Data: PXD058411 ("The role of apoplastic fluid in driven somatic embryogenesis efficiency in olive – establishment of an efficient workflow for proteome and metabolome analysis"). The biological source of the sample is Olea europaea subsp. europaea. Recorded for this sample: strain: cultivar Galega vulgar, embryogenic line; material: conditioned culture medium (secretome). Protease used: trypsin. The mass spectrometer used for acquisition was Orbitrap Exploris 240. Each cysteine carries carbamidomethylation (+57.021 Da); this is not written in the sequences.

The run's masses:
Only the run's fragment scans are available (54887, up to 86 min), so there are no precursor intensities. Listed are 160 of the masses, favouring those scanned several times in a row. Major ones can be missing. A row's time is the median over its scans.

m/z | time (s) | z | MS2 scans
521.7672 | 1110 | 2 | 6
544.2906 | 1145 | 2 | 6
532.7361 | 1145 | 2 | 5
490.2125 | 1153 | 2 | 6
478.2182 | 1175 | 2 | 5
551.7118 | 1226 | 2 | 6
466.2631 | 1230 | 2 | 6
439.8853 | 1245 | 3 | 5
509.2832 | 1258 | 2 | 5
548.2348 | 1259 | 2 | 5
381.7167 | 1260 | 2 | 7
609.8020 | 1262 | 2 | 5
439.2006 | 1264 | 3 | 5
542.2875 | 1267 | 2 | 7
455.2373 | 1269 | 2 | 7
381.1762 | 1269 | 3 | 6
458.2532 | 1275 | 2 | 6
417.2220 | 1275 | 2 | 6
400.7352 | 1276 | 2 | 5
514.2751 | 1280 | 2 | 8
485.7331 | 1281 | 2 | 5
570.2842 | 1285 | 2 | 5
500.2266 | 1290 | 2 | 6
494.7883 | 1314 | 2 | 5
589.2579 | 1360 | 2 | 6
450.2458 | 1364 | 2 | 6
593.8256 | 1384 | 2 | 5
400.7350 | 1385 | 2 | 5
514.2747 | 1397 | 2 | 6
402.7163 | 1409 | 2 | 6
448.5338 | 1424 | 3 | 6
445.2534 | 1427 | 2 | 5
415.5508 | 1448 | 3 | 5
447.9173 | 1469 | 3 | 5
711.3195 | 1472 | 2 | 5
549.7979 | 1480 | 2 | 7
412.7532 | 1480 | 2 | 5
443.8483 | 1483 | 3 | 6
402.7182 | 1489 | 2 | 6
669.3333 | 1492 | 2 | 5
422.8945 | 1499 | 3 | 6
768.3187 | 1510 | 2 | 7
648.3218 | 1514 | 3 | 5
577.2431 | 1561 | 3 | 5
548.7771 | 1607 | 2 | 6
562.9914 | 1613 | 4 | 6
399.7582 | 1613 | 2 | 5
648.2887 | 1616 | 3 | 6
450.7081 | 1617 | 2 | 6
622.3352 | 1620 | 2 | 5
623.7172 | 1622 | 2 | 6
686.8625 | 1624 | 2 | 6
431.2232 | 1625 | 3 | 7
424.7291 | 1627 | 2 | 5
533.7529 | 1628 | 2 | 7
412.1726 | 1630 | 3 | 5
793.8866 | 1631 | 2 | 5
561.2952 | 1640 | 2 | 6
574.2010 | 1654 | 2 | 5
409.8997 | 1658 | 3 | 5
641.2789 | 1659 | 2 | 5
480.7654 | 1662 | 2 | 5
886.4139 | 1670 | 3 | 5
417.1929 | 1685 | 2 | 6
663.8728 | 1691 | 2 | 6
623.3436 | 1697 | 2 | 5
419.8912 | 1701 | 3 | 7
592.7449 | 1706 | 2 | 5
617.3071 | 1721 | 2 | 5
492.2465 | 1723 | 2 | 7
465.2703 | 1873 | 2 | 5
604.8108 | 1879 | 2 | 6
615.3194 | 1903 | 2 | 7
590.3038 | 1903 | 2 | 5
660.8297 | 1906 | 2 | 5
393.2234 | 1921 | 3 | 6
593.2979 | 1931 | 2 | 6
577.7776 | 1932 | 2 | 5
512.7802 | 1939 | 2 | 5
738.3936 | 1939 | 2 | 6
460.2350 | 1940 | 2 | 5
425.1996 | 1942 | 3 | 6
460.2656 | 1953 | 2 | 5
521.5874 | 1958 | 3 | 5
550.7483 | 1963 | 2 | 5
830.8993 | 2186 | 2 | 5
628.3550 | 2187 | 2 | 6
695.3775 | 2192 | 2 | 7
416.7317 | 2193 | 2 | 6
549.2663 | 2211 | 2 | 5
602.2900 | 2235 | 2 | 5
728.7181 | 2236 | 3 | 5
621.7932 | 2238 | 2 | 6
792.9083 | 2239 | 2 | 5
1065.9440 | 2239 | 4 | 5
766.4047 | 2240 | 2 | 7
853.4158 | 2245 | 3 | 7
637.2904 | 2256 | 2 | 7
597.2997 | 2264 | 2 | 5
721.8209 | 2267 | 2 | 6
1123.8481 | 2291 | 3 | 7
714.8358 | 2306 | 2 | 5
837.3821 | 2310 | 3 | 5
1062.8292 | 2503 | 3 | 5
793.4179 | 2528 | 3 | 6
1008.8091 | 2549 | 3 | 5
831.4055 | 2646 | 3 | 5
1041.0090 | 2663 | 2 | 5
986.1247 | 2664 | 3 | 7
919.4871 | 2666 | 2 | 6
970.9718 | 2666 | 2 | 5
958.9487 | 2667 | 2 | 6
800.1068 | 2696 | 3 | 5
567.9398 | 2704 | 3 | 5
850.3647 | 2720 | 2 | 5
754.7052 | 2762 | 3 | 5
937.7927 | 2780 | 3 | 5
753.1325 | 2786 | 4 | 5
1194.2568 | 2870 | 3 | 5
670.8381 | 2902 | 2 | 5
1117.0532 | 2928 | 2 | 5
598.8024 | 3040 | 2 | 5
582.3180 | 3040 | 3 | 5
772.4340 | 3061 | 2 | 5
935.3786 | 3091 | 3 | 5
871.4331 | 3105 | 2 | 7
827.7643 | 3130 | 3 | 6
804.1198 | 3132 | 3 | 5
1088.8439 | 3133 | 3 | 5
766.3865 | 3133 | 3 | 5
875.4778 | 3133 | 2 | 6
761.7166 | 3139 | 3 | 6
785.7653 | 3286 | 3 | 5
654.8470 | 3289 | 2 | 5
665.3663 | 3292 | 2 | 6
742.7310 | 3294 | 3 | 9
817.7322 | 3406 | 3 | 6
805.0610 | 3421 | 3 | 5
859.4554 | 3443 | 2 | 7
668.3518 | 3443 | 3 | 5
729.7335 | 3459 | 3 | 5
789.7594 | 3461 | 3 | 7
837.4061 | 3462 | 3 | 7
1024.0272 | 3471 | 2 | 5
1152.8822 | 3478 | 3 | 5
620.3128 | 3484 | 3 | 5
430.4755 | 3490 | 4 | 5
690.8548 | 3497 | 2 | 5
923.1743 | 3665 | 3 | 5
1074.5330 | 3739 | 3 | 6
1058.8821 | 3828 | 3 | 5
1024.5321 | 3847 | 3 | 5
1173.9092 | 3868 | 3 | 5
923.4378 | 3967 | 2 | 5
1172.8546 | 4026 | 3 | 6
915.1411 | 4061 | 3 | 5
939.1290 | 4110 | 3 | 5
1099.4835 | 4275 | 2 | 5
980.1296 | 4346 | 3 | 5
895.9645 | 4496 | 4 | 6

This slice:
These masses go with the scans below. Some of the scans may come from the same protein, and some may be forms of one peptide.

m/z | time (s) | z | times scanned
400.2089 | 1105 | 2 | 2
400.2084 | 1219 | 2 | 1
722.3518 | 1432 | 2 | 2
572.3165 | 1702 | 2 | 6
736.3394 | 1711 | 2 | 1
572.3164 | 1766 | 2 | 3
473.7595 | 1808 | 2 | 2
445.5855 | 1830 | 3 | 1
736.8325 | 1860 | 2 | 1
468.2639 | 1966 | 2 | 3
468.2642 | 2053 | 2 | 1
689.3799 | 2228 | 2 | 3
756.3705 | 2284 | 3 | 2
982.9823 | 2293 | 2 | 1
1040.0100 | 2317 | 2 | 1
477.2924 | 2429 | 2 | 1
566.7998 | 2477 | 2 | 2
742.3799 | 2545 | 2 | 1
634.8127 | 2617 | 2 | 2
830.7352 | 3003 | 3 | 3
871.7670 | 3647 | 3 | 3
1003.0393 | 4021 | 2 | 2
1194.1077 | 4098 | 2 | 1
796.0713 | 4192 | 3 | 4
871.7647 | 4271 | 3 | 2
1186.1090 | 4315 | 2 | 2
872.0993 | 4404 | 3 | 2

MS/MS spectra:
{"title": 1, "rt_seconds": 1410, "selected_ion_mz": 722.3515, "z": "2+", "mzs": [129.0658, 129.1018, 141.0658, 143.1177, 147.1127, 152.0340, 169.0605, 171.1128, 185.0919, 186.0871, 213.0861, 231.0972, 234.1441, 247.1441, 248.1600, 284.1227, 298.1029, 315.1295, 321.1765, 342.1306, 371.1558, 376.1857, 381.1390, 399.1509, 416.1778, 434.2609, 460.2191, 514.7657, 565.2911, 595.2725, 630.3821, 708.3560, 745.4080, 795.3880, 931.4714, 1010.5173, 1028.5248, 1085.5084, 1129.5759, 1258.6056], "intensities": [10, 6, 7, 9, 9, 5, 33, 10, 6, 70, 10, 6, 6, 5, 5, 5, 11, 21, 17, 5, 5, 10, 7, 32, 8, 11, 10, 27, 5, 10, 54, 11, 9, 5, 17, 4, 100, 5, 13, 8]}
Likeliest peptide: GQETPGEDPVLSSK
Posterior probability: 0.99
Labelled peaks: y10+ at 1028.5248, b2+ at 186.0871, y6+ at 630.3821, b2-NH3+ at 169.0605, b4-NH3+ at 399.1509, y10++ at 514.7657, b3+ at 315.1295, y3+ at 321.1765, y9+ at 931.4714, y11+ at 1129.5759, y4+ at 434.2609, b3-NH3+ at 298.1029, int(DP) at 213.0861, int(PGEDPV) at 595.2725, y7+ at 745.4080, y1+ at 147.1127, b4+ at 416.1778, y12+ at 1258.6056, y2+ at 234.1441, int(DP-CO) at 185.0919, y1-H2O+ at 129.1018, int(ET) at 231.0972, y11++ at 565.2911, int(PGE) at 284.1227, int(EDP) at 342.1306, y10-H2O+ at 1010.5173

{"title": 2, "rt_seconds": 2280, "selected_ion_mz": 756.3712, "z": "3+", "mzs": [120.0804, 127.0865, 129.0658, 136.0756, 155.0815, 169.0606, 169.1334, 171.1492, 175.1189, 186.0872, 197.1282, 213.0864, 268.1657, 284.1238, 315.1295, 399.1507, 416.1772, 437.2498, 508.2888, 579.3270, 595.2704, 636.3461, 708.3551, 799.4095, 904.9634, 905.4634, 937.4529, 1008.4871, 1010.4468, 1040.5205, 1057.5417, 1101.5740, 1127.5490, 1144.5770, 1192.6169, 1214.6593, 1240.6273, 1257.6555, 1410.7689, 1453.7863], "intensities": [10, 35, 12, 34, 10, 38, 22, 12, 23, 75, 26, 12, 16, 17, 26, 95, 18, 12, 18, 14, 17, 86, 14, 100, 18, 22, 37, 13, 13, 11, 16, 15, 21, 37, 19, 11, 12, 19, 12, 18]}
Compared with scan 1, this peptide measures about 823.40 Da heavier. Recurring here: scan 1's b2+, b3+ and b4+. Moved by the same mass: that scan's y2+ to 1057.5417 (y9+ here), y3+ to 1144.5770 (y10+ here), y4+ to 1257.6555 (y11+ here), y6+ to 1453.7863 (y13+ here).
Likeliest peptide: GQETPGEDPVLSSK[Carbamyl]YGAAYVR
Posterior probability: 0.90
Labelled peaks: y7+ at 799.4095, b4-NH3+ at 399.1507, y6+ at 636.3461, b2+ at 186.0872, b2-NH3+ at 169.0606, y10+ at 1144.5770, int(PG-CO) at 127.0865, immonium Y at 136.0756, int(PV) at 197.1282, b3+ at 315.1295, y1+ at 175.1189, int(PV-CO) at 169.1334, y10-NH3+ at 1127.5490, y11+ at 1257.6555, b4+ at 416.1772, y4+ at 508.2888, y13+ at 1453.7863, int(PGEDPV) at 595.2704, int(PGE) at 284.1238, y9+ at 1057.5417, y5+ at 579.3270, b10+ at 1010.4468, int(DP) at 213.0864, y11-NH3+ at 1240.6273, int(GA) at 129.0658, y3+ at 437.2498, y9-NH3+ at 1040.5205, int(PG) at 155.0815

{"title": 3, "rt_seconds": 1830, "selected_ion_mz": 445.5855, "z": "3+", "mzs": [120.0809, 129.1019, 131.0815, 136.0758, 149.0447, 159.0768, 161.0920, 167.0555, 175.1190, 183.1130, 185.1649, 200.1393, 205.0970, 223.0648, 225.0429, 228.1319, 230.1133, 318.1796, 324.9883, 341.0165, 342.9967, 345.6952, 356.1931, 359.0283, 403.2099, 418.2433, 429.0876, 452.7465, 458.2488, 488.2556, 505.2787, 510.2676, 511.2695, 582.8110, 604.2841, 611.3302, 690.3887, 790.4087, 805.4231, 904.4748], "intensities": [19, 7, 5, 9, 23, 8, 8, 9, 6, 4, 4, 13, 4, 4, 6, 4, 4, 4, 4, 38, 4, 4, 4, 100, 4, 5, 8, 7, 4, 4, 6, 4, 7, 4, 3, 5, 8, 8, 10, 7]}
Likeliest peptide: IGFLVDGSKGVSR
Posterior probability: 0.99
Labelled peaks: immonium F at 120.0809, y8+ at 805.4231, y7+ at 690.3887, y9++ at 452.7465, y9+ at 904.4748, y1+ at 175.1190, y4+ at 418.2433, y12++ at 611.3302, y8++ at 403.2099, y7++ at 345.6952, y11++ at 582.8110, b3+ at 318.1796

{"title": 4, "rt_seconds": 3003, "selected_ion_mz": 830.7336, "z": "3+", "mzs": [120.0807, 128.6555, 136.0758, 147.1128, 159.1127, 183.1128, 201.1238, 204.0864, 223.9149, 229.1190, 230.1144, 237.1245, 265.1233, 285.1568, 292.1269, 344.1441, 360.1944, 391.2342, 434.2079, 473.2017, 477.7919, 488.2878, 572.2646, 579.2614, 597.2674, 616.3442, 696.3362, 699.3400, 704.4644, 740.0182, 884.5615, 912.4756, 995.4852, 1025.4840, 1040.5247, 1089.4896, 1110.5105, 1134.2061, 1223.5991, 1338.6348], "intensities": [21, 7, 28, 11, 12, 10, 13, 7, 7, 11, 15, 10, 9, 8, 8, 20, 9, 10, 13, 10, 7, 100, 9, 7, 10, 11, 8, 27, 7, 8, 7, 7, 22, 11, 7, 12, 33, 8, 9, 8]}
Likeliest peptide: YTFNAVVTQQDLDDTYQPPFK
Posterior probability: 0.99
Labelled peaks: y4+ at 488.2878, y9+ at 1110.5105, immonium Y at 136.0758, y8+ at 995.4852, immonium F at 120.0807, int(DLD) at 344.1441, int(TQ) at 230.1144, int(VT) at 201.1238, y5+ at 616.3442, int(DL) at 229.1190, y1+ at 147.1128, b5+ at 597.2674, int(VT-H2O) at 183.1128, y3+ at 391.2342, a2+ at 237.1245, int(TQQD) at 473.2017, y10+ at 1223.5991, y11+ at 1338.6348, b6+ at 696.3362, int(NAV) at 285.1568, int(YQ) at 292.1269, b5-H2O+ at 579.2614

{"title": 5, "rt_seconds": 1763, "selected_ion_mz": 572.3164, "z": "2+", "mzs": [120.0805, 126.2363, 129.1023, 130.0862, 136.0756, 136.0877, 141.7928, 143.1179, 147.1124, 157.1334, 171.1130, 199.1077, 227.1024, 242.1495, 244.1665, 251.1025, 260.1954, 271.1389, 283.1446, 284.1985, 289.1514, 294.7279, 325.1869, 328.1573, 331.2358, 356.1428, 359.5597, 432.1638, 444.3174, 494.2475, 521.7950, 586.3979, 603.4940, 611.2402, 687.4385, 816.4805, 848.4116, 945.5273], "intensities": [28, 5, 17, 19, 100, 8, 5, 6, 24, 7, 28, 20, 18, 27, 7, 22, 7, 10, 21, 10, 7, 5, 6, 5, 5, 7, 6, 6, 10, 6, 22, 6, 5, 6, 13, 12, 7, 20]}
Likeliest peptide: TPEETAALAIK
Posterior probability: 0.99
Labelled peaks: a2+ at 171.1130, y1+ at 147.1124, y10++ at 521.7950, y9+ at 945.5273, b2+ at 199.1077, y1-NH3+ at 130.0862, y1-H2O+ at 129.1023, y7+ at 687.4385, y8+ at 816.4805, y4+ at 444.3174, y2+ at 260.1954, int(PEE) at 356.1428, y6+ at 586.3979, y3+ at 331.2358

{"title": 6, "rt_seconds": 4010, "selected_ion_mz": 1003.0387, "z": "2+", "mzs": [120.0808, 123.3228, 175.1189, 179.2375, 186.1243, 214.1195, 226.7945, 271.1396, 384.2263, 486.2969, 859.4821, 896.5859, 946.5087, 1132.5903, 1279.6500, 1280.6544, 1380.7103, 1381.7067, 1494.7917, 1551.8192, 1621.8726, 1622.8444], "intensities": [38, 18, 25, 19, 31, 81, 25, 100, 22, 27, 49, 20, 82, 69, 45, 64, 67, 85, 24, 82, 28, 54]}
Likeliest peptide: NVGLAGLTFWSPNVNIFR
Posterior probability: 0.99
Labelled peaks: b3+ at 271.1396, y11+ M+1 at 1381.7067, y8+ at 946.5087, b2+ at 214.1195, y9+ at 1132.5903, y11+ at 1380.7103, y10+ M+1 at 1280.6544, y7+ at 859.4821, y10+ at 1279.6500, immonium F at 120.0808, a2+ at 186.1243, y14+ at 1621.8726, y1+ at 175.1189, b4+ at 384.2263

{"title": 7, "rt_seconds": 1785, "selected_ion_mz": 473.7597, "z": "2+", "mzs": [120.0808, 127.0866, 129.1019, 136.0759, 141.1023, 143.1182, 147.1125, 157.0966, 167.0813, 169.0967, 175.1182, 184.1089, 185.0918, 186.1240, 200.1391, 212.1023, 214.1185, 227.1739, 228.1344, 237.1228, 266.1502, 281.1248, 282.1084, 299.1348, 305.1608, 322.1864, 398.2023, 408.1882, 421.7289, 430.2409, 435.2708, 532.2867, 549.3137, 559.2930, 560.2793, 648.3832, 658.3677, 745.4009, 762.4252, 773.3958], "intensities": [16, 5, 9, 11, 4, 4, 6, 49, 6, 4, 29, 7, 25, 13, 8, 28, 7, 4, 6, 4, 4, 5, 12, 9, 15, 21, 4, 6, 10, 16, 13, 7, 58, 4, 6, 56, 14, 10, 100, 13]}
Likeliest peptide: SPNVNIFR
Posterior probability: 0.99
Labelled peaks: y6+ at 762.4252, y4+ at 549.3137, y5+ at 648.3832, a2+ at 157.0966, y1+ at 175.1182, int(PN) at 212.1023, b2+ at 185.0918, y2+ at 322.1864, y7++ at 430.2409, immonium F at 120.0808, y2-NH3+ at 305.1608, y3+ at 435.2708, int(NV-CO) at 186.1240, b3-NH3+ at 282.1084, y7-NH3++ at 421.7289, y6-NH3+ at 745.4009, b3+ at 299.1348, int(NI-CO) at 200.1391, y4-NH3+ at 532.2867, int(PN-CO) at 184.1089, int(NV) at 214.1185, b2-H2O+ at 167.0813, int(NI) at 228.1344, b3-H2O+ at 281.1248, b4+ at 398.2023

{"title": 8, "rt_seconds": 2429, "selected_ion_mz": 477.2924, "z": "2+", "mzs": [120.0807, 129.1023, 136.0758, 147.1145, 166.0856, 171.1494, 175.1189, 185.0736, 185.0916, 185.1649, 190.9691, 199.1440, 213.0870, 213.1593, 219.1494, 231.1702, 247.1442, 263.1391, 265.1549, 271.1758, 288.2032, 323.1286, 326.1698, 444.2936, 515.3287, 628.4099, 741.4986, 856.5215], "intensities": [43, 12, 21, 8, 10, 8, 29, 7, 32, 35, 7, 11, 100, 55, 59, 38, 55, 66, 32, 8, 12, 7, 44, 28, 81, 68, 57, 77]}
Likeliest peptide: PDLLAGVIR
Posterior probability: 0.99
Labelled peaks: b2+ at 213.0870, y5+ at 515.3287, y8+ at 856.5215, y6+ at 628.4099, y7+ at 741.4986, int(VI) at 213.1593, b3+ at 326.1698, int(VI-CO) at 185.1649, a2+ at 185.0916, y1+ at 175.1189, y4+ at 444.2936, y2+ at 288.2032, y2-NH3+ at 271.1758

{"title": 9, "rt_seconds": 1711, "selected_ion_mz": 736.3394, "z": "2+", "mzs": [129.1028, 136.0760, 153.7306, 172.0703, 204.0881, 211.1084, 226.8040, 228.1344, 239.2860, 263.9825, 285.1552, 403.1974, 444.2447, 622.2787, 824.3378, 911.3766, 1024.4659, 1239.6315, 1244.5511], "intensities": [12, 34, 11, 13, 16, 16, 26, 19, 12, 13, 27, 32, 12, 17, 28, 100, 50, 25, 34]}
Likeliest peptide: LNGYISSDCDSLK
Posterior probability: 0.99
Labelled peaks: y8+ at 911.3766, y9+ at 1024.4659, immonium Y at 136.0760, y11+ at 1244.5511, y7+ at 824.3378, b3+ at 285.1552, b2+ at 228.1344, y5+ at 622.2787, b2-NH3+ at 211.1084, int(NG) at 172.0703, y4-H2O+ at 444.2447, y1-H2O+ at 129.1028

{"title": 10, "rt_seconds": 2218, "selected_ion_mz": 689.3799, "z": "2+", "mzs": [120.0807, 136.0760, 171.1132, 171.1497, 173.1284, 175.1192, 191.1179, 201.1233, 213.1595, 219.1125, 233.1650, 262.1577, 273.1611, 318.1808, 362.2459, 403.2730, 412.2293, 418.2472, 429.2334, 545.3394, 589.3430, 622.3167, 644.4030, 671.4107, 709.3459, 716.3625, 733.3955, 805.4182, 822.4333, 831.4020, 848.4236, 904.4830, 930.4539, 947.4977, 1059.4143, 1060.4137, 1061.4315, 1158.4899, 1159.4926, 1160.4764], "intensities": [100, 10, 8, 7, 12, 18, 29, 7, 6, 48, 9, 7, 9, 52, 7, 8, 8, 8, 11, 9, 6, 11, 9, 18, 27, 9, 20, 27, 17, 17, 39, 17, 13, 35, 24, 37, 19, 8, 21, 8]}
Against scan 3, the neutral mass is about 43.01 Da heavier. Shared peaks include scan 3's b3+ and y1+. Shifted by that mass: that scan's y7+ to 733.3955, y8+ to 848.4236, y9+ to 947.4977.
Likeliest peptide: IGFLVDGSK[Carbamyl]GVSR
Posterior probability: 0.90
Labelled peaks: immonium F at 120.0807, b3+ at 318.1808, y8+ at 848.4236, y9+ at 947.4977, y7+ at 733.3955, y1+ at 175.1192, y8-NH3+ at 831.4020, b2+ at 171.1132, y5+ at 589.3430, int(LV) at 213.1595

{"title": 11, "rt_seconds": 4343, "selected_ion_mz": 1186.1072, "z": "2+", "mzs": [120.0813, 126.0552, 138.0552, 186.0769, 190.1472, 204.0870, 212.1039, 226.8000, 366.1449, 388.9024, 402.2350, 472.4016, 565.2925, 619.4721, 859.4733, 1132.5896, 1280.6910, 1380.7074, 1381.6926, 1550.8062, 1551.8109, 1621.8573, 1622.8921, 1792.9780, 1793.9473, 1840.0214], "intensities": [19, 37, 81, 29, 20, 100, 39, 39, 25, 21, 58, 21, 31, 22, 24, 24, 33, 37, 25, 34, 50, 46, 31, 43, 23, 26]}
Likeliest peptide: AMYNVGLAGLTFWSPNVNIFR with an M+1 precursor
Posterior probability: 0.80
Alternative assignments: AMYN[Deamidated]VGLAGLTFWSPNVNIFR [0.10]
The extra dalton could be deamidation or an isotope peak.
Labelled peaks, taking the likeliest candidate: y13+ M+1 at 1551.8109, y14+ at 1621.8573, y11+ at 1380.7074, y13+ at 1550.8062, b3+ at 366.1449, y7+ at 859.4733, y9+ at 1132.5896, immonium F at 120.0813

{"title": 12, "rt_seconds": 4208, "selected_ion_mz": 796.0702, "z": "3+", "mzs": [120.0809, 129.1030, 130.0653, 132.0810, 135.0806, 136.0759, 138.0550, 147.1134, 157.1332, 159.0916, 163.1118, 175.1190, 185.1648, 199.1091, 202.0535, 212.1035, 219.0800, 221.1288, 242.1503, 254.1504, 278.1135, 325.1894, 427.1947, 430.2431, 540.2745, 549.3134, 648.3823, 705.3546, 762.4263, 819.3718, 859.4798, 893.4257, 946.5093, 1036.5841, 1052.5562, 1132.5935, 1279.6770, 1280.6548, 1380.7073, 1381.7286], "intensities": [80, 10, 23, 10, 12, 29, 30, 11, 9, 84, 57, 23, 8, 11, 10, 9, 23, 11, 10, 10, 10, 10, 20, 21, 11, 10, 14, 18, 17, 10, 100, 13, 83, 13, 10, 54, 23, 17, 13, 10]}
Relative to scan 6, this peptide measures about 381.13 Da heavier. Shared peaks include that scan's y1+, y7+, y8+, y9+ and y11+.
Likeliest peptide: AM[Oxidation]YNVGLAGLTFWSPNVNIFR
Posterior probability: 0.99
Labelled peaks: y7+ at 859.4798, immonium W at 159.0916, y8+ at 946.5093, immonium F at 120.0809, y9+ at 1132.5935, immonium Y at 136.0759, b2+ at 219.0800, y1+ at 175.1190, y7++ at 430.2431, y6+ at 762.4263, y5+ at 648.3823, y11+ at 1380.7073, b9+ at 893.4257, y4+ at 549.3134, b8-NH3+ at 819.3718, int(GLA) at 242.1503, int(YN) at 278.1135, int(PN) at 212.1035

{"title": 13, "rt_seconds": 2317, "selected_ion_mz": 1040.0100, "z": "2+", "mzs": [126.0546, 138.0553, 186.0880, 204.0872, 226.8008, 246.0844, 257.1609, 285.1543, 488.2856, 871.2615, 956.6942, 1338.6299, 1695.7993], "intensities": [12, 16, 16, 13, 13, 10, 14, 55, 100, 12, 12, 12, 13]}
Compared with scan 4, this peptide measures about 411.17 Da lighter. Recurring here: scan 4's y4+ and y11+. Moved by the same mass: that scan's b5+ to 186.0880 (b2+ here), b6+ to 285.1543 (b3+ here).
Likeliest peptide: NAVVTQQDLDDTYQPPFK
Posterior probability: 0.90
Labelled peaks: y4+ at 488.2856, b3+ at 285.1543, b2+ at 186.0880, a3+ at 257.1609, y14+ at 1695.7993, y11+ at 1338.6299

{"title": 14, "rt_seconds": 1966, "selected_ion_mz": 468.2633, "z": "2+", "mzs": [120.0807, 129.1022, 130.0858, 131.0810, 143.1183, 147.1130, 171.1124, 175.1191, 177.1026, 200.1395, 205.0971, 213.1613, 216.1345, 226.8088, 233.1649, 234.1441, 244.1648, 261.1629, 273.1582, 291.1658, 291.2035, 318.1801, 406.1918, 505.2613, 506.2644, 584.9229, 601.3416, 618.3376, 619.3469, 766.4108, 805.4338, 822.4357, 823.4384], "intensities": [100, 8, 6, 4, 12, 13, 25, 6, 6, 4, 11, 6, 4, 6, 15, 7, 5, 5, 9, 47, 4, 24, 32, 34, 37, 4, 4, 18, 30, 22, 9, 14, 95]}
Compared with scan 3, the neutral mass is about 399.22 Da lighter. Shared peaks include scan 3's b3+. Shifted by that mass: that scan's y7+ to 291.1658 (y3+ here), y8+ to 406.1918 (y4+ here), y9+ to 505.2613 (y5+ here).
Likeliest peptide: IGFLVDGSK
Posterior probability: 0.99
Labelled peaks: immonium F at 120.0807, y3+ at 291.1658, y5+ at 505.2613, y4+ at 406.1918, b2+ at 171.1124, b3+ at 318.1801, y8+ at 822.4357, y1+ at 147.1130, a2+ at 143.1183, int(GF) at 205.0971, y3-H2O+ at 273.1582, y1-H2O+ at 129.1022, y2+ at 234.1441, int(LV) at 213.1613, y1-NH3+ at 130.0858, int(GF-CO) at 177.1026, y2-H2O+ at 216.1345

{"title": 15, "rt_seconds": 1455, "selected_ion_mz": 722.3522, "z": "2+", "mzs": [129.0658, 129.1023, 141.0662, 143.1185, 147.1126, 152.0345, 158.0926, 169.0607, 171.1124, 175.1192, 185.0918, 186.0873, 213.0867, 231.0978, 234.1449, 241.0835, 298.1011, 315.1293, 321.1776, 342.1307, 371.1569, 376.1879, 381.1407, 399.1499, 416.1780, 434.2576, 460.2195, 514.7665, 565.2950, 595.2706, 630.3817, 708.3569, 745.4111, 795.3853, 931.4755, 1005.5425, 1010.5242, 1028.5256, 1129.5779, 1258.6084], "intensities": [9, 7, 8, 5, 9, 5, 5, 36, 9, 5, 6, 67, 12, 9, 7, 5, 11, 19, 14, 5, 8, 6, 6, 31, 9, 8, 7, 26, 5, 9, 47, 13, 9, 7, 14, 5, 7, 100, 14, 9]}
The same precursor as scan 1. The peaks in common include that scan's y6+, y7+, y9+, y10+, y10++, y11+, y11++ and y12+.
Likeliest peptide: GQETPGEDPVLSSK
Posterior probability: 0.99
Labelled peaks: y10+ at 1028.5256, b2+ at 186.0873, y6+ at 630.3817, b2-NH3+ at 169.0607, b4-NH3+ at 399.1499, y10++ at 514.7665, b3+ at 315.1293, y9+ at 931.4755, y11+ at 1129.5779, y3+ at 321.1776, int(DP) at 213.0867, b3-NH3+ at 298.1011, y12+ at 1258.6084, y7+ at 745.4111, int(ET) at 231.0978, y1+ at 147.1126, b4+ at 416.1780, int(PGEDPV) at 595.2706, y4+ at 434.2576, y2+ at 234.1449, y10-H2O+ at 1010.5242, y1-H2O+ at 129.1023, int(DP-CO) at 185.0918, y11++ at 565.2950, a2+ at 158.0926, int(EDP) at 342.1307

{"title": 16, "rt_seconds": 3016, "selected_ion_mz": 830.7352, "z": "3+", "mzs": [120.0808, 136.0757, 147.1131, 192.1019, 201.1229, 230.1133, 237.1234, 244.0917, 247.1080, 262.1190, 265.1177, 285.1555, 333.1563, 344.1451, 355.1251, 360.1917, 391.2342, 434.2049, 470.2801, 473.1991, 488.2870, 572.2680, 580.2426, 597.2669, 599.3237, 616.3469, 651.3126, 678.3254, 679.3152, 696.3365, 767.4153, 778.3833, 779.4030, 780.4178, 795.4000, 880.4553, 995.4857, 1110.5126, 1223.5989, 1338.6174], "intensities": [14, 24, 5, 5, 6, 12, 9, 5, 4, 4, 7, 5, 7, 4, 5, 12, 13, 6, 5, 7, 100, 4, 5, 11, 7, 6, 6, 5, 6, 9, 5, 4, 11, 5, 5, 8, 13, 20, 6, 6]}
The same precursor as scan 4 and at about the same time. Shared peaks include scan 4's y1+, y3+, y4+, y5+, y8+, y9+, y10+ and y11+.
Likeliest peptide: YTFNAVVTQQDLDDTYQPPFK
Posterior probability: 0.99
Labelled peaks: y4+ at 488.2870, immonium Y at 136.0757, y9+ at 1110.5126, immonium F at 120.0808, y3+ at 391.2342, y8+ at 995.4857, int(TQ) at 230.1133, y6+ at 779.4030, b5+ at 597.2669, b6+ at 696.3365, a2+ at 237.1234, y7+ at 880.4553, b2+ at 265.1177, int(FNA) at 333.1563, int(TQQD) at 473.1991, y5-NH3+ at 599.3237, int(VT) at 201.1229, y10+ at 1223.5989, y11+ at 1338.6174, b6-NH3+ at 679.3152, int(TFNA) at 434.2049, y5+ at 616.3469, b6-H2O+ at 678.3254, int(NAV) at 285.1555, b5-NH3+ at 580.2426, int(QD) at 244.0917, y1+ at 147.1131, y4-H2O+ at 470.2801, b7+ at 795.4000, int(FN) at 262.1190, b7-NH3+ at 778.3833, b2-H2O+ at 247.1080, int(DLD) at 344.1451

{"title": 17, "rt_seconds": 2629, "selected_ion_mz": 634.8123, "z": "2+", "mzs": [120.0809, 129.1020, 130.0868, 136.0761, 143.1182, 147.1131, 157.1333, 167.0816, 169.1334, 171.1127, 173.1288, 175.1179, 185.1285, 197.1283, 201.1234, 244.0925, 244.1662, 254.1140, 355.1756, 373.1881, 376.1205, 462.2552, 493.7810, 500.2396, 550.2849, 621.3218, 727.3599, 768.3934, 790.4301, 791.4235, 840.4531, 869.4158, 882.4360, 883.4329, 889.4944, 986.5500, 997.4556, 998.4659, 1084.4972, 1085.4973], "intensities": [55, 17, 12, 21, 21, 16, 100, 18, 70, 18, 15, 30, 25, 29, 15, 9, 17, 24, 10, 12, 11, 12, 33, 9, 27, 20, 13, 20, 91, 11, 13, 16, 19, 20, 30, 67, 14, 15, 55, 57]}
Likeliest peptide: AISN[Deamidated]NFAMLMR
Posterior probability: 0.85
Alternative assignments: AISNN[Deamidated]FAMLMR [0.15]
Too few site-determining ions to place the modification firmly.
Labelled peaks, taking the likeliest candidate: a2+ at 157.1333, y9+ M+1 at 1085.4973, immonium F at 120.0809, y9+ at 1084.4972, y1+ at 175.1179, y4+ at 550.2849, b2+ at 185.1285, y7+ M+1 at 883.4329, y6+ at 768.3934, y5+ at 621.3218, y7+ at 882.4360, a3+ at 244.1662, y8+ M+1 at 998.4659, y8+ at 997.4556

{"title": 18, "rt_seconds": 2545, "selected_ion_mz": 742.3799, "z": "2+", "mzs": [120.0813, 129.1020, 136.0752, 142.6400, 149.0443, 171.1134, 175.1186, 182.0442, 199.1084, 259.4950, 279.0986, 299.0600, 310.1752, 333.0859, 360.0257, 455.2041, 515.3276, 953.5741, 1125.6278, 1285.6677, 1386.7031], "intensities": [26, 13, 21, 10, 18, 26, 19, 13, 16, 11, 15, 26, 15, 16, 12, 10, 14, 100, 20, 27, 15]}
Compared with scan 8, the neutral mass is about 530.18 Da heavier. Shared peaks include that scan's y1+ and y5+. Moved by the same mass: that scan's y8+ to 1386.7031 (y13+ here).
Likeliest peptide: PTCGDPDLLAGVIR
Posterior probability: 0.90
Labelled peaks: y9+ at 953.5741, y12+ at 1285.6677, a2+ at 171.1134, y11+ at 1125.6278, y1+ at 175.1186, int(CGD) at 333.0859, b2+ at 199.1084, y13+ at 1386.7031, y5+ at 515.3276

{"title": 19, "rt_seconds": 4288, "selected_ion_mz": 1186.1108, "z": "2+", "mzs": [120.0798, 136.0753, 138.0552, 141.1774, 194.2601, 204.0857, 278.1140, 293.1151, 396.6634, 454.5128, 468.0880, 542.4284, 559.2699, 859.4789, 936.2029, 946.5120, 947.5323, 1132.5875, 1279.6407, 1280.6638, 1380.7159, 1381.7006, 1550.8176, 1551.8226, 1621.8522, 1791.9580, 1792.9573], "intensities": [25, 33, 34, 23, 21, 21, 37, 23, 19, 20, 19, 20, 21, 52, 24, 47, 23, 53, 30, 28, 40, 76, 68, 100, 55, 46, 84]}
Likeliest peptide: AMYNVGLAGLTFWSPNVNIFR with an M+1 precursor
Posterior probability: 0.90
Labelled peaks: y13+ M+1 at 1551.8226, y16+ M+1 at 1792.9573, y13+ at 1550.8176, y14+ at 1621.8522, y9+ at 1132.5875, y7+ at 859.4789, y8+ at 946.5120, y16+ at 1791.9580, y11+ at 1380.7159, int(YN) at 278.1140, immonium Y at 136.0753, immonium F at 120.0798

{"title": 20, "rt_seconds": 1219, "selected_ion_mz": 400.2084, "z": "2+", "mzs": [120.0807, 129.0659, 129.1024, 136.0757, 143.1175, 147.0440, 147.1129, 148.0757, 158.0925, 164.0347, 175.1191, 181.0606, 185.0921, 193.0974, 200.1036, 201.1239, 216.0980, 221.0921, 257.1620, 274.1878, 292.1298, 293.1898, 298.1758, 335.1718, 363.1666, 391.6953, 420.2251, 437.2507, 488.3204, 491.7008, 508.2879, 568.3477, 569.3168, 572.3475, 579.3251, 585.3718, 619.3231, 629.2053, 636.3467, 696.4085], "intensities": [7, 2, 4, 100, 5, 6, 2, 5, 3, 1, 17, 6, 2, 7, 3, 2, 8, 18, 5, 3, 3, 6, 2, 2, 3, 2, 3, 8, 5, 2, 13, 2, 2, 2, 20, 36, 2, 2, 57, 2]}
Compared with scan 2, this peptide measures about 1467.69 Da lighter. Shared peaks include scan 2's y1+, y3+, y4+, y5+ and y6+.
Likeliest peptide: YGAAYVR
Posterior probability: 0.99
Labelled peaks: immonium Y at 136.0757, y6+ at 636.3467, y5+ at 579.3251, b2+ at 221.0921, y1+ at 175.1191, y4+ at 508.2879, y3+ at 437.2507, a2+ at 193.0974, y2-NH3+ at 257.1620, y2+ at 274.1878, int(GAA) at 200.1036, y1-NH3+ at 158.0925, y3-NH3+ at 420.2251, b4+ at 363.1666, b3+ at 292.1298, y6-NH3+ at 619.3231, a4+ at 335.1718, int(GA) at 129.0659, parent-NH3++ at 391.6953

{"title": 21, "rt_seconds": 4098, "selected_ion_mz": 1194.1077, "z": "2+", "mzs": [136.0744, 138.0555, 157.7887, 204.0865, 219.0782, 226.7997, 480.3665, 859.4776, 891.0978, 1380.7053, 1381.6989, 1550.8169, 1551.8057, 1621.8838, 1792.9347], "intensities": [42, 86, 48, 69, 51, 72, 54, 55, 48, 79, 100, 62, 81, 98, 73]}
Likeliest peptide: AM[Oxidation]YNVGLAGLTFWSPNVNIFR with an M+1 precursor
Posterior probability: 0.60
Labelled peaks: y11+ M+1 at 1381.6989, y11+ at 1380.7053, y13+ at 1550.8169, y7+ at 859.4776, b2+ at 219.0782, immonium Y at 136.0744

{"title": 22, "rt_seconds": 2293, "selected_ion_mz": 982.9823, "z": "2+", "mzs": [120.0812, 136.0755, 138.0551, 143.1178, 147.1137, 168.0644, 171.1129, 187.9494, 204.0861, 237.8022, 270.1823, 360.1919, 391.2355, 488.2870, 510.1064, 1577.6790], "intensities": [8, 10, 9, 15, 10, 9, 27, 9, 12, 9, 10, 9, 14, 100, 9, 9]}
Relative to scan 4, this peptide measures about 525.23 Da lighter. Shared peaks include scan 4's y1+, y3+ and y4+. Moved by the same mass: scan 4's b6+ to 171.1129 (b2+ here).
Likeliest peptide: AVVTQQDLDDTYQPPFK
Posterior probability: 0.90
Labelled peaks: y4+ at 488.2870, b2+ at 171.1129, a2+ at 143.1178, y3+ at 391.2355, b3+ at 270.1823, y1+ at 147.1137, immonium Y at 136.0755, immonium F at 120.0812

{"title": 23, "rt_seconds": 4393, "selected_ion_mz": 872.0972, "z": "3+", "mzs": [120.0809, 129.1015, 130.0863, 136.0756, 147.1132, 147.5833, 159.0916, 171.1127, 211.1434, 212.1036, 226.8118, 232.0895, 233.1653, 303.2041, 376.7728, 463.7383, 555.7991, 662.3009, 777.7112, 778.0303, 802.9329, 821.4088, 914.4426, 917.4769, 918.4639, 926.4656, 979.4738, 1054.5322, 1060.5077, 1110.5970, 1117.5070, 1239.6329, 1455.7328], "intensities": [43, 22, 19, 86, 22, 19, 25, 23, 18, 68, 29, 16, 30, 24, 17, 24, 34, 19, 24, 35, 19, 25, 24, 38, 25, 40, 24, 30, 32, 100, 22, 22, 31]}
Likeliest peptide: none found

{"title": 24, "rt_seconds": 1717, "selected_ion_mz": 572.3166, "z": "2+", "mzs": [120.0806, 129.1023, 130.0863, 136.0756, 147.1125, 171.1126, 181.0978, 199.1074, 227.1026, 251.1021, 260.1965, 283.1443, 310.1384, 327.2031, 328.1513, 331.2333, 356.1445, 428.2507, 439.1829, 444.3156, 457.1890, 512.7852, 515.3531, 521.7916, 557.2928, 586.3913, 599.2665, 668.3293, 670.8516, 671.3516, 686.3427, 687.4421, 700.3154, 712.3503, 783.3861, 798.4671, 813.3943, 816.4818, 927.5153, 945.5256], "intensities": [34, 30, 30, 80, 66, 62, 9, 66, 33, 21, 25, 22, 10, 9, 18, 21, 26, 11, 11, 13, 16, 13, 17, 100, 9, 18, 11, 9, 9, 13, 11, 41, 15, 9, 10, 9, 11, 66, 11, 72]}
Same precursor as scan 5. Shared peaks include that scan's y2+, y3+, y4+, y6+, y7+, y8+, y9+ and y10++.
Likeliest peptide: TPEETAALAIK
Posterior probability: 0.99
Labelled peaks: y10++ at 521.7916, y9+ at 945.5256, y1+ at 147.1125, y8+ at 816.4818, b2+ at 199.1074, a2+ at 171.1126, y7+ at 687.4421, int(PE) at 227.1026, y1-H2O+ at 129.1023, y1-NH3+ at 130.0863, int(PEE) at 356.1445, y2+ at 260.1965, y3+ at 331.2333, y6+ at 586.3913, b3+ at 328.1513, y5+ at 515.3531, b4+ at 457.1890, b7+ at 700.3154, y10-H2O++ at 512.7852, y4+ at 444.3156, y9-H2O+ at 927.5153, int(PEETAA) at 599.2665, b8+ at 813.3943, b4-H2O+ at 439.1829, b3-H2O+ at 310.1384, y8-H2O+ at 798.4671, b2-H2O+ at 181.0978, int(AALA) at 327.2031

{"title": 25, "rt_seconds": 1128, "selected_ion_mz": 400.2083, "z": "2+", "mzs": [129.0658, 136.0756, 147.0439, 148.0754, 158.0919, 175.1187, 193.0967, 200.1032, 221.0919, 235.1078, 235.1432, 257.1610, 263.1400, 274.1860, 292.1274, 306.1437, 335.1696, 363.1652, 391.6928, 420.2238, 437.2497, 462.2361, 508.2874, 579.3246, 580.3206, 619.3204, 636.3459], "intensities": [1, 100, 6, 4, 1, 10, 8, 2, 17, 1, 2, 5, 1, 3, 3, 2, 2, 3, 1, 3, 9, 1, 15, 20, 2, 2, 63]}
Same precursor as scan 20, but 2 min earlier. The peaks in common include that scan's b3+, b4+, y1+, y2+, y3+, y4+, y5+ and y6+.
Likeliest peptide: YGAAYVR
Posterior probability: 0.99
Labelled peaks: immonium Y at 136.0756, y6+ at 636.3459, y5+ at 579.3246, b2+ at 221.0919, y4+ at 508.2874, y1+ at 175.1187, y3+ at 437.2497, a2+ at 193.0967, y2-NH3+ at 257.1610, b3+ at 292.1274, b4+ at 363.1652, y2+ at 274.1860, y3-NH3+ at 420.2238, int(GAA) at 200.1032, a4+ at 335.1696, int(AAY) at 306.1437, y6-NH3+ at 619.3204, int(YV-CO) at 235.1432, y1-NH3+ at 158.0919, int(AY) at 235.1078, parent-NH3++ at 391.6928, int(YV) at 263.1400, int(GA) at 129.0658

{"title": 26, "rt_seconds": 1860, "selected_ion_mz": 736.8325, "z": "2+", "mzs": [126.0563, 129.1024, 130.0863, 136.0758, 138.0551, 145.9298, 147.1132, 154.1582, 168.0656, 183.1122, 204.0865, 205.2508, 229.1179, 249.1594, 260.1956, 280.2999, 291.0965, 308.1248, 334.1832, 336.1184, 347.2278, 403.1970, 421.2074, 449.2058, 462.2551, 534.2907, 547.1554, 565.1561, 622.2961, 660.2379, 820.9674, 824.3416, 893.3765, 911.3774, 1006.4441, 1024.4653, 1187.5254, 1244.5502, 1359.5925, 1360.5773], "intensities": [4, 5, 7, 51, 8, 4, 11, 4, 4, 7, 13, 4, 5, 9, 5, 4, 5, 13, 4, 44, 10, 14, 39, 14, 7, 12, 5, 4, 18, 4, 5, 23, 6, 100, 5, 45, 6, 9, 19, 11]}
Against scan 9, the neutral mass is about 0.99 Da heavier. The peaks in common include scan 9's y7+, y8+, y9+ and y11+. Shifted by that mass: scan 9's b2+ to 229.1179.
Likeliest peptide: LN[Deamidated]GYISSDCDSLK
Posterior probability: 0.99
Labelled peaks: y8+ at 911.3774, immonium Y at 136.0758, y9+ at 1024.4653, int(N[Deamidated]GY) at 336.1184, a4+ at 421.2074, y7+ at 824.3416, y12+ at 1359.5925, y5+ at 622.2961, b4+ at 449.2058, y1+ at 147.1132, y3+ at 347.2278, y11+ at 1244.5502, y1-NH3+ at 130.0863, y4+ at 462.2551, y8-H2O+ at 893.3765, y10+ at 1187.5254, b2+ at 229.1179, y2+ at 260.1956, y1-H2O+ at 129.1024, y9-H2O+ at 1006.4441

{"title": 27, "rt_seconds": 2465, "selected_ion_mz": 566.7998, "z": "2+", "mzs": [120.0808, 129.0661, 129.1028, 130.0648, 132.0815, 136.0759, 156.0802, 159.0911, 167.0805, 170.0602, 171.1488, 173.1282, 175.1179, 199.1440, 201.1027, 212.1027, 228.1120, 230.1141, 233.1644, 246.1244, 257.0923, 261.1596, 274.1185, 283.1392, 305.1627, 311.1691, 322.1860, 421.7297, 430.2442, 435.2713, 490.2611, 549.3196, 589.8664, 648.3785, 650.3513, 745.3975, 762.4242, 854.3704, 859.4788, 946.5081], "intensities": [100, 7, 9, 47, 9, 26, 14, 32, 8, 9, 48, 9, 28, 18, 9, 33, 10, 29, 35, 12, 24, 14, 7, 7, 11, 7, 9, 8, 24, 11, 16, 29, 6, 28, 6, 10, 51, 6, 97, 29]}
Compared with scan 7, the neutral mass is about 186.08 Da heavier. Shared peaks include scan 7's y1+, y2+, y3+, y4+, y5+, y6+ and y7++.
Likeliest peptide: WSPNVNIFR
Posterior probability: 0.99
Labelled peaks: immonium F at 120.0808, y7+ at 859.4788, y6+ at 762.4242, int(IF-CO) at 233.1644, int(PN) at 212.1027, immonium W at 159.0911, y4+ at 549.3196, y8+ at 946.5081, y1+ at 175.1179, y5+ at 648.3785, y7++ at 430.2442, int(IF) at 261.1596, a2+ at 246.1244, y3+ at 435.2713, y2-NH3+ at 305.1627, y6-NH3+ at 745.3975, y2+ at 322.1860, y7-NH3++ at 421.7297, b2+ at 274.1185, int(PNV) at 311.1691

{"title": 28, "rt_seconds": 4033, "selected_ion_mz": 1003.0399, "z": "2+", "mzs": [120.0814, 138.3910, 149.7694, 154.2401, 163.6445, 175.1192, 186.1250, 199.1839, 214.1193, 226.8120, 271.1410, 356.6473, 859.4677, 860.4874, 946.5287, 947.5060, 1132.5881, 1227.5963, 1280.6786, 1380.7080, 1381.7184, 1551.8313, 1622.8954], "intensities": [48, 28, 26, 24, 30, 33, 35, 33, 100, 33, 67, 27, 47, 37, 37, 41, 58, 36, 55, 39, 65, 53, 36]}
Same precursor as scan 6 and at about the same time. The peaks in common include scan 6's b2+, b3+, y1+, y9+ and y11+.
Likeliest peptide: NVGLAGLTFWSPNVNIFR
Posterior probability: 0.90
Labelled peaks: b2+ at 214.1193, b3+ at 271.1410, y9+ at 1132.5881, immonium F at 120.0814, y11+ at 1380.7080, a2+ at 186.1250, y1+ at 175.1192

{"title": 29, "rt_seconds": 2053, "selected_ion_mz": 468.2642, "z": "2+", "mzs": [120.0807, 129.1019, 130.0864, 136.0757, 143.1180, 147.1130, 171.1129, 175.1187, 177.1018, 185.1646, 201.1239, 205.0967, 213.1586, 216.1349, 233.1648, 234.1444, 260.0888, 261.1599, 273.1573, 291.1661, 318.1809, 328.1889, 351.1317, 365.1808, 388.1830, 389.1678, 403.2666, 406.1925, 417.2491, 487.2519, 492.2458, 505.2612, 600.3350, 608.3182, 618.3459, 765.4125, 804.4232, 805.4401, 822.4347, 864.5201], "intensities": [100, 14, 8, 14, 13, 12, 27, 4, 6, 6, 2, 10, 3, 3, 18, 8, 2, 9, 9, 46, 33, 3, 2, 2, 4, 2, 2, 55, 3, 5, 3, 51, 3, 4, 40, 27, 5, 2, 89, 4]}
The same precursor as scan 14. The peaks in common include that scan's b2+, b3+, y1+, y2+, y3+, y4+, y5+ and y8+.
Likeliest peptide: IGFLVDGSK
Posterior probability: 0.99
Labelled peaks: immonium F at 120.0807, y8+ at 822.4347, y4+ at 406.1925, y5+ at 505.2612, y3+ at 291.1661, y6+ at 618.3459, b3+ at 318.1809, b2+ at 171.1129, y7+ at 765.4125, int(FL-CO) at 233.1648, y1-H2O+ at 129.1019, a2+ at 143.1180, y1+ at 147.1130, int(GF) at 205.0967, int(FL) at 261.1599, y3-H2O+ at 273.1573, y2+ at 234.1444, y1-NH3+ at 130.0864, int(GF-CO) at 177.1018, int(LV-CO) at 185.1646, y8-H2O+ at 804.4232, y5-H2O+ at 487.2519, y4-H2O+ at 388.1830, y6-H2O+ at 600.3350, y2-H2O+ at 216.1349, int(GFLV) at 417.2491, int(LV) at 213.1586, int(LVD) at 328.1889, int(DGS) at 260.0888, y4-NH3+ at 389.1678

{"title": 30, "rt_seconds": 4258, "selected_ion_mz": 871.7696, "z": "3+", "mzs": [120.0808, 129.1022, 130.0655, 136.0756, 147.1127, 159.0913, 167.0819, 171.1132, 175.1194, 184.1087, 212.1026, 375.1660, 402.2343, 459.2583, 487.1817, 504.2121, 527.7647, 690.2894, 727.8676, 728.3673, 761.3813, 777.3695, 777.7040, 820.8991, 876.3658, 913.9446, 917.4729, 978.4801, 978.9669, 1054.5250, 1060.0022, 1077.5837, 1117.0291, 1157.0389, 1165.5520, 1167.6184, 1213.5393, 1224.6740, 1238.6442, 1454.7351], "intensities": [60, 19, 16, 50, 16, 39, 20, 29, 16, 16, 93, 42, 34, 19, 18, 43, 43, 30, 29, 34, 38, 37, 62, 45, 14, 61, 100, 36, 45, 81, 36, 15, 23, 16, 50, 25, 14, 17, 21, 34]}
Likeliest peptide: LGIPNYEWWSEALHGVSNTGPGTK
Posterior probability: 0.90
Labelled peaks: y10+ at 917.4729, int(PN) at 212.1026, y11+ at 1054.5250, y21+++ M+1 at 777.7040, y17++ at 913.9446, y21++ at 1165.5520, immonium Y at 136.0756, y16++ at 820.8991, y11++ at 527.7647, int(PNYE) at 504.2121, int(PNY) at 375.1660, immonium W at 159.0913, y8+ at 761.3813, y21+++ at 777.3695, y19++ at 1060.0022, y18++ at 978.4801, y4+ at 402.2343, y15+ at 1454.7351, y15++ M+1 at 728.3673, int(PNYEW) at 690.2894, b2+ at 171.1132, y15++ at 727.8676, y12+ at 1167.6184, y20++ at 1117.0291, y13+ at 1238.6442, y5+ at 459.2583, y1-H2O+ at 129.1022, int(PN-CO) at 184.1087, y1+ at 147.1127, y21-NH3++ at 1157.0389, int(PNYEWW) at 876.3658

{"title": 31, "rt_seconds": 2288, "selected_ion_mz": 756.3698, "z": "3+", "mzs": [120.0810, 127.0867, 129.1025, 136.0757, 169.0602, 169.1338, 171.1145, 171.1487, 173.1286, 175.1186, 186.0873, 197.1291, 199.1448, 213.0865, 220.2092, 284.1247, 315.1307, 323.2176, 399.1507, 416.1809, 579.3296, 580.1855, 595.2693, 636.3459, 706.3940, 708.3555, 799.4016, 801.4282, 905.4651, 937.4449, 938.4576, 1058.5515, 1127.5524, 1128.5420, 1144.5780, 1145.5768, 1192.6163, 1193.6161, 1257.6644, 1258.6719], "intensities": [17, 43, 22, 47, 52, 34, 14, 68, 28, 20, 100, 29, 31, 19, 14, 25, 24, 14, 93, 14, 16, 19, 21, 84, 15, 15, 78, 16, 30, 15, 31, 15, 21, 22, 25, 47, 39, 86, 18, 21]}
Likeliest peptide: GQETPGEDPVLSSK[Carbamyl]YGAAYVR
Posterior probability: 0.35
Labelled peaks: b2+ at 186.0873, b4-NH3+ at 399.1507, y6+ at 636.3459, y7+ at 799.4016, b2-NH3+ at 169.0602, immonium Y at 136.0757, int(PV-CO) at 169.1338, int(PV) at 197.1291, int(PGE) at 284.1247, y10+ at 1144.5780, b3+ at 315.1307, int(PGEDPV) at 595.2693, y11+ M+1 at 1258.6719, y10-NH3+ at 1127.5524, y1+ at 175.1186, int(DP) at 213.0865, y11+ at 1257.6644, y5+ at 579.3296, b4+ at 416.1809

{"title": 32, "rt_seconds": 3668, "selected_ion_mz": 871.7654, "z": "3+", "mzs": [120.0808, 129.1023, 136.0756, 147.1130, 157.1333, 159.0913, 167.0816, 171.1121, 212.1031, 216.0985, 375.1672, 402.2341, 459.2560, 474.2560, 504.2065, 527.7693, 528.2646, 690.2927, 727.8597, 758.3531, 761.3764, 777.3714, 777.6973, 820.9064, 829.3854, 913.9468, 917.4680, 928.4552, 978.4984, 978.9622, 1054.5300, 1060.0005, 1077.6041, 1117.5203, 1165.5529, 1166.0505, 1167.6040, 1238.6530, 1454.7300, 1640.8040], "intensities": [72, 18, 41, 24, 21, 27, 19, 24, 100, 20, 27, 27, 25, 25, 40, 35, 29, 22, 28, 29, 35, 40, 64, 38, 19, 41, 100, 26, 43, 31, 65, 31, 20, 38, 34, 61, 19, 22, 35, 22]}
Same precursor as scan 30, but 10 min earlier. Recurring here: that scan's y13+, y15+, y15++, y16++, y17++, y19++, y21++ and y21+++.
Likeliest peptide: LGIPNYEWWSEALHGVSNTGPGTK
Posterior probability: 0.99
Labelled peaks: int(PN) at 212.1031, y10+ at 917.4680, y11+ at 1054.5300, y21++ M+1 at 1166.0505, y17++ at 913.9468, immonium Y at 136.0756, int(PNYE) at 504.2065, y21+++ at 777.3714, y16++ at 820.9064, y15+ at 1454.7300, y11++ at 527.7693, y8+ at 761.3764, y21++ at 1165.5529, y19++ at 1060.0005, y15++ at 727.8597, int(PNY) at 375.1672, immonium W at 159.0913, y4+ at 402.2341, y5+ at 459.2560, y1+ at 147.1130, b2+ at 171.1121, y13+ at 1238.6530, int(PNYEW) at 690.2927, y16+ at 1640.8040, int(NT) at 216.0985, y12+ at 1167.6040, y1-H2O+ at 129.1023

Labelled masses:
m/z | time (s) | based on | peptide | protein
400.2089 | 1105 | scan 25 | YGAAYVR | Beta-xylosidase alpha-L-arabinofuranosidase 2-like (A0A8S0P6X0)
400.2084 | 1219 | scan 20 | YGAAYVR | Beta-xylosidase alpha-L-arabinofuranosidase 2-like (A0A8S0P6X0)
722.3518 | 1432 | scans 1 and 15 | GQETPGEDPVLSSK | Beta-xylosidase alpha-L-arabinofuranosidase 2-like (A0A8S0P6X0)
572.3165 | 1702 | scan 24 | TPEETAALAIK | Beta-xylosidase alpha-L-arabinofuranosidase 2-like (A0A8S0P6X0)
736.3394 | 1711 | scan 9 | LNGYISSDCDSLK | Beta-xylosidase alpha-L-arabinofuranosidase 2-like (A0A8S0P6X0)
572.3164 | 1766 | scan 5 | TPEETAALAIK | Beta-xylosidase alpha-L-arabinofuranosidase 2-like (A0A8S0P6X0)
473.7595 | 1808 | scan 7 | SPNVNIFR | Beta-xylosidase alpha-L-arabinofuranosidase 2-like (A0A8S0P6X0)
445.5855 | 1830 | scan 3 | IGFLVDGSKGVSR | Beta-xylosidase alpha-L-arabinofuranosidase 2-like (A0A8S0P6X0)
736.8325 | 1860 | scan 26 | LN[Deamidated]GYISSDCDSLK | Beta-xylosidase alpha-L-arabinofuranosidase 2-like (A0A8S0P6X0)
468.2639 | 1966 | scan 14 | IGFLVDGSK | Beta-xylosidase alpha-L-arabinofuranosidase 2-like (A0A8S0P6X0)
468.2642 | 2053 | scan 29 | IGFLVDGSK | Beta-xylosidase alpha-L-arabinofuranosidase 2-like (A0A8S0P6X0)
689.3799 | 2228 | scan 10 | IGFLVDGSK[Carbamyl]GVSR | Beta-xylosidase alpha-L-arabinofuranosidase 2-like (A0A8S0P6X0)
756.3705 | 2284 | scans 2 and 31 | GQETPGEDPVLSSK[Carbamyl]YGAAYVR | Beta-xylosidase alpha-L-arabinofuranosidase 2-like (A0A8S0P6X0)
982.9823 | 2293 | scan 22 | AVVTQQDLDDTYQPPFK | Beta-xylosidase alpha-L-arabinofuranosidase 2-like (A0A8S0P6X0)
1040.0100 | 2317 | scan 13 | NAVVTQQDLDDTYQPPFK | Beta-xylosidase alpha-L-arabinofuranosidase 2-like (A0A8S0P6X0)
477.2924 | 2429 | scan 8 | PDLLAGVIR | Beta-xylosidase alpha-L-arabinofuranosidase 2-like (A0A8S0P6X0)
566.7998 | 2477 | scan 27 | WSPNVNIFR | Beta-xylosidase alpha-L-arabinofuranosidase 2-like (A0A8S0P6X0)
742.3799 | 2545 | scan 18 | PTCGDPDLLAGVIR | Beta-xylosidase alpha-L-arabinofuranosidase 2-like (A0A8S0P6X0)
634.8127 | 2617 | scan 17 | AISN[Deamidated]NFAMLMR (site uncertain) | Beta-xylosidase alpha-L-arabinofuranosidase 2-like (A0A8S0P6X0)
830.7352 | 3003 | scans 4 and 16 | YTFNAVVTQQDLDDTYQPPFK | Beta-xylosidase alpha-L-arabinofuranosidase 2-like (A0A8S0P6X0)
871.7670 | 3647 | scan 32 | LGIPNYEWWSEALHGVSNTGPGTK | Beta-xylosidase alpha-L-arabinofuranosidase 2-like (A0A8S0P6X0)
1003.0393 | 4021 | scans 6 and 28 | NVGLAGLTFWSPNVNIFR | Beta-xylosidase alpha-L-arabinofuranosidase 2-like (A0A8S0P6X0)
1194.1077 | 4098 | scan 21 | AM[Oxidation]YNVGLAGLTFWSPNVNIFR with an M+1 precursor (uncertain) | Beta-xylosidase alpha-L-arabinofuranosidase 2-like (A0A8S0P6X0), if the peptide is right
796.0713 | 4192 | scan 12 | AM[Oxidation]YNVGLAGLTFWSPNVNIFR | Beta-xylosidase alpha-L-arabinofuranosidase 2-like (A0A8S0P6X0)
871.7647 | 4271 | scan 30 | LGIPNYEWWSEALHGVSNTGPGTK | Beta-xylosidase alpha-L-arabinofuranosidase 2-like (A0A8S0P6X0)
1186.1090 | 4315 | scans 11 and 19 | AMYNVGLAGLTFWSPNVNIFR with an M+1 precursor | Beta-xylosidase alpha-L-arabinofuranosidase 2-like (A0A8S0P6X0)
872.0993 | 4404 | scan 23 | unknown | -

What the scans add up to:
- Scans 1, 2, 3, 4, 5, 6, 7, 8, 9, 10, 11, 12, 13, 14, 15, 16, 17, 18, 19, 20, 22, 24, 25, 26, 27, 28, 29, 30 and 32: 18 peptides of Beta-xylosidase alpha-L-arabinofuranosidase 2-like (OLEA9_A062204, A0A8S0P6X0). These scans cover residues 75-111, 150-170, 177-197, 233-253, 275-288, 293-305, 316-326 and 358-368 of its 771 residues. Scans 21 and 31 may belong here too.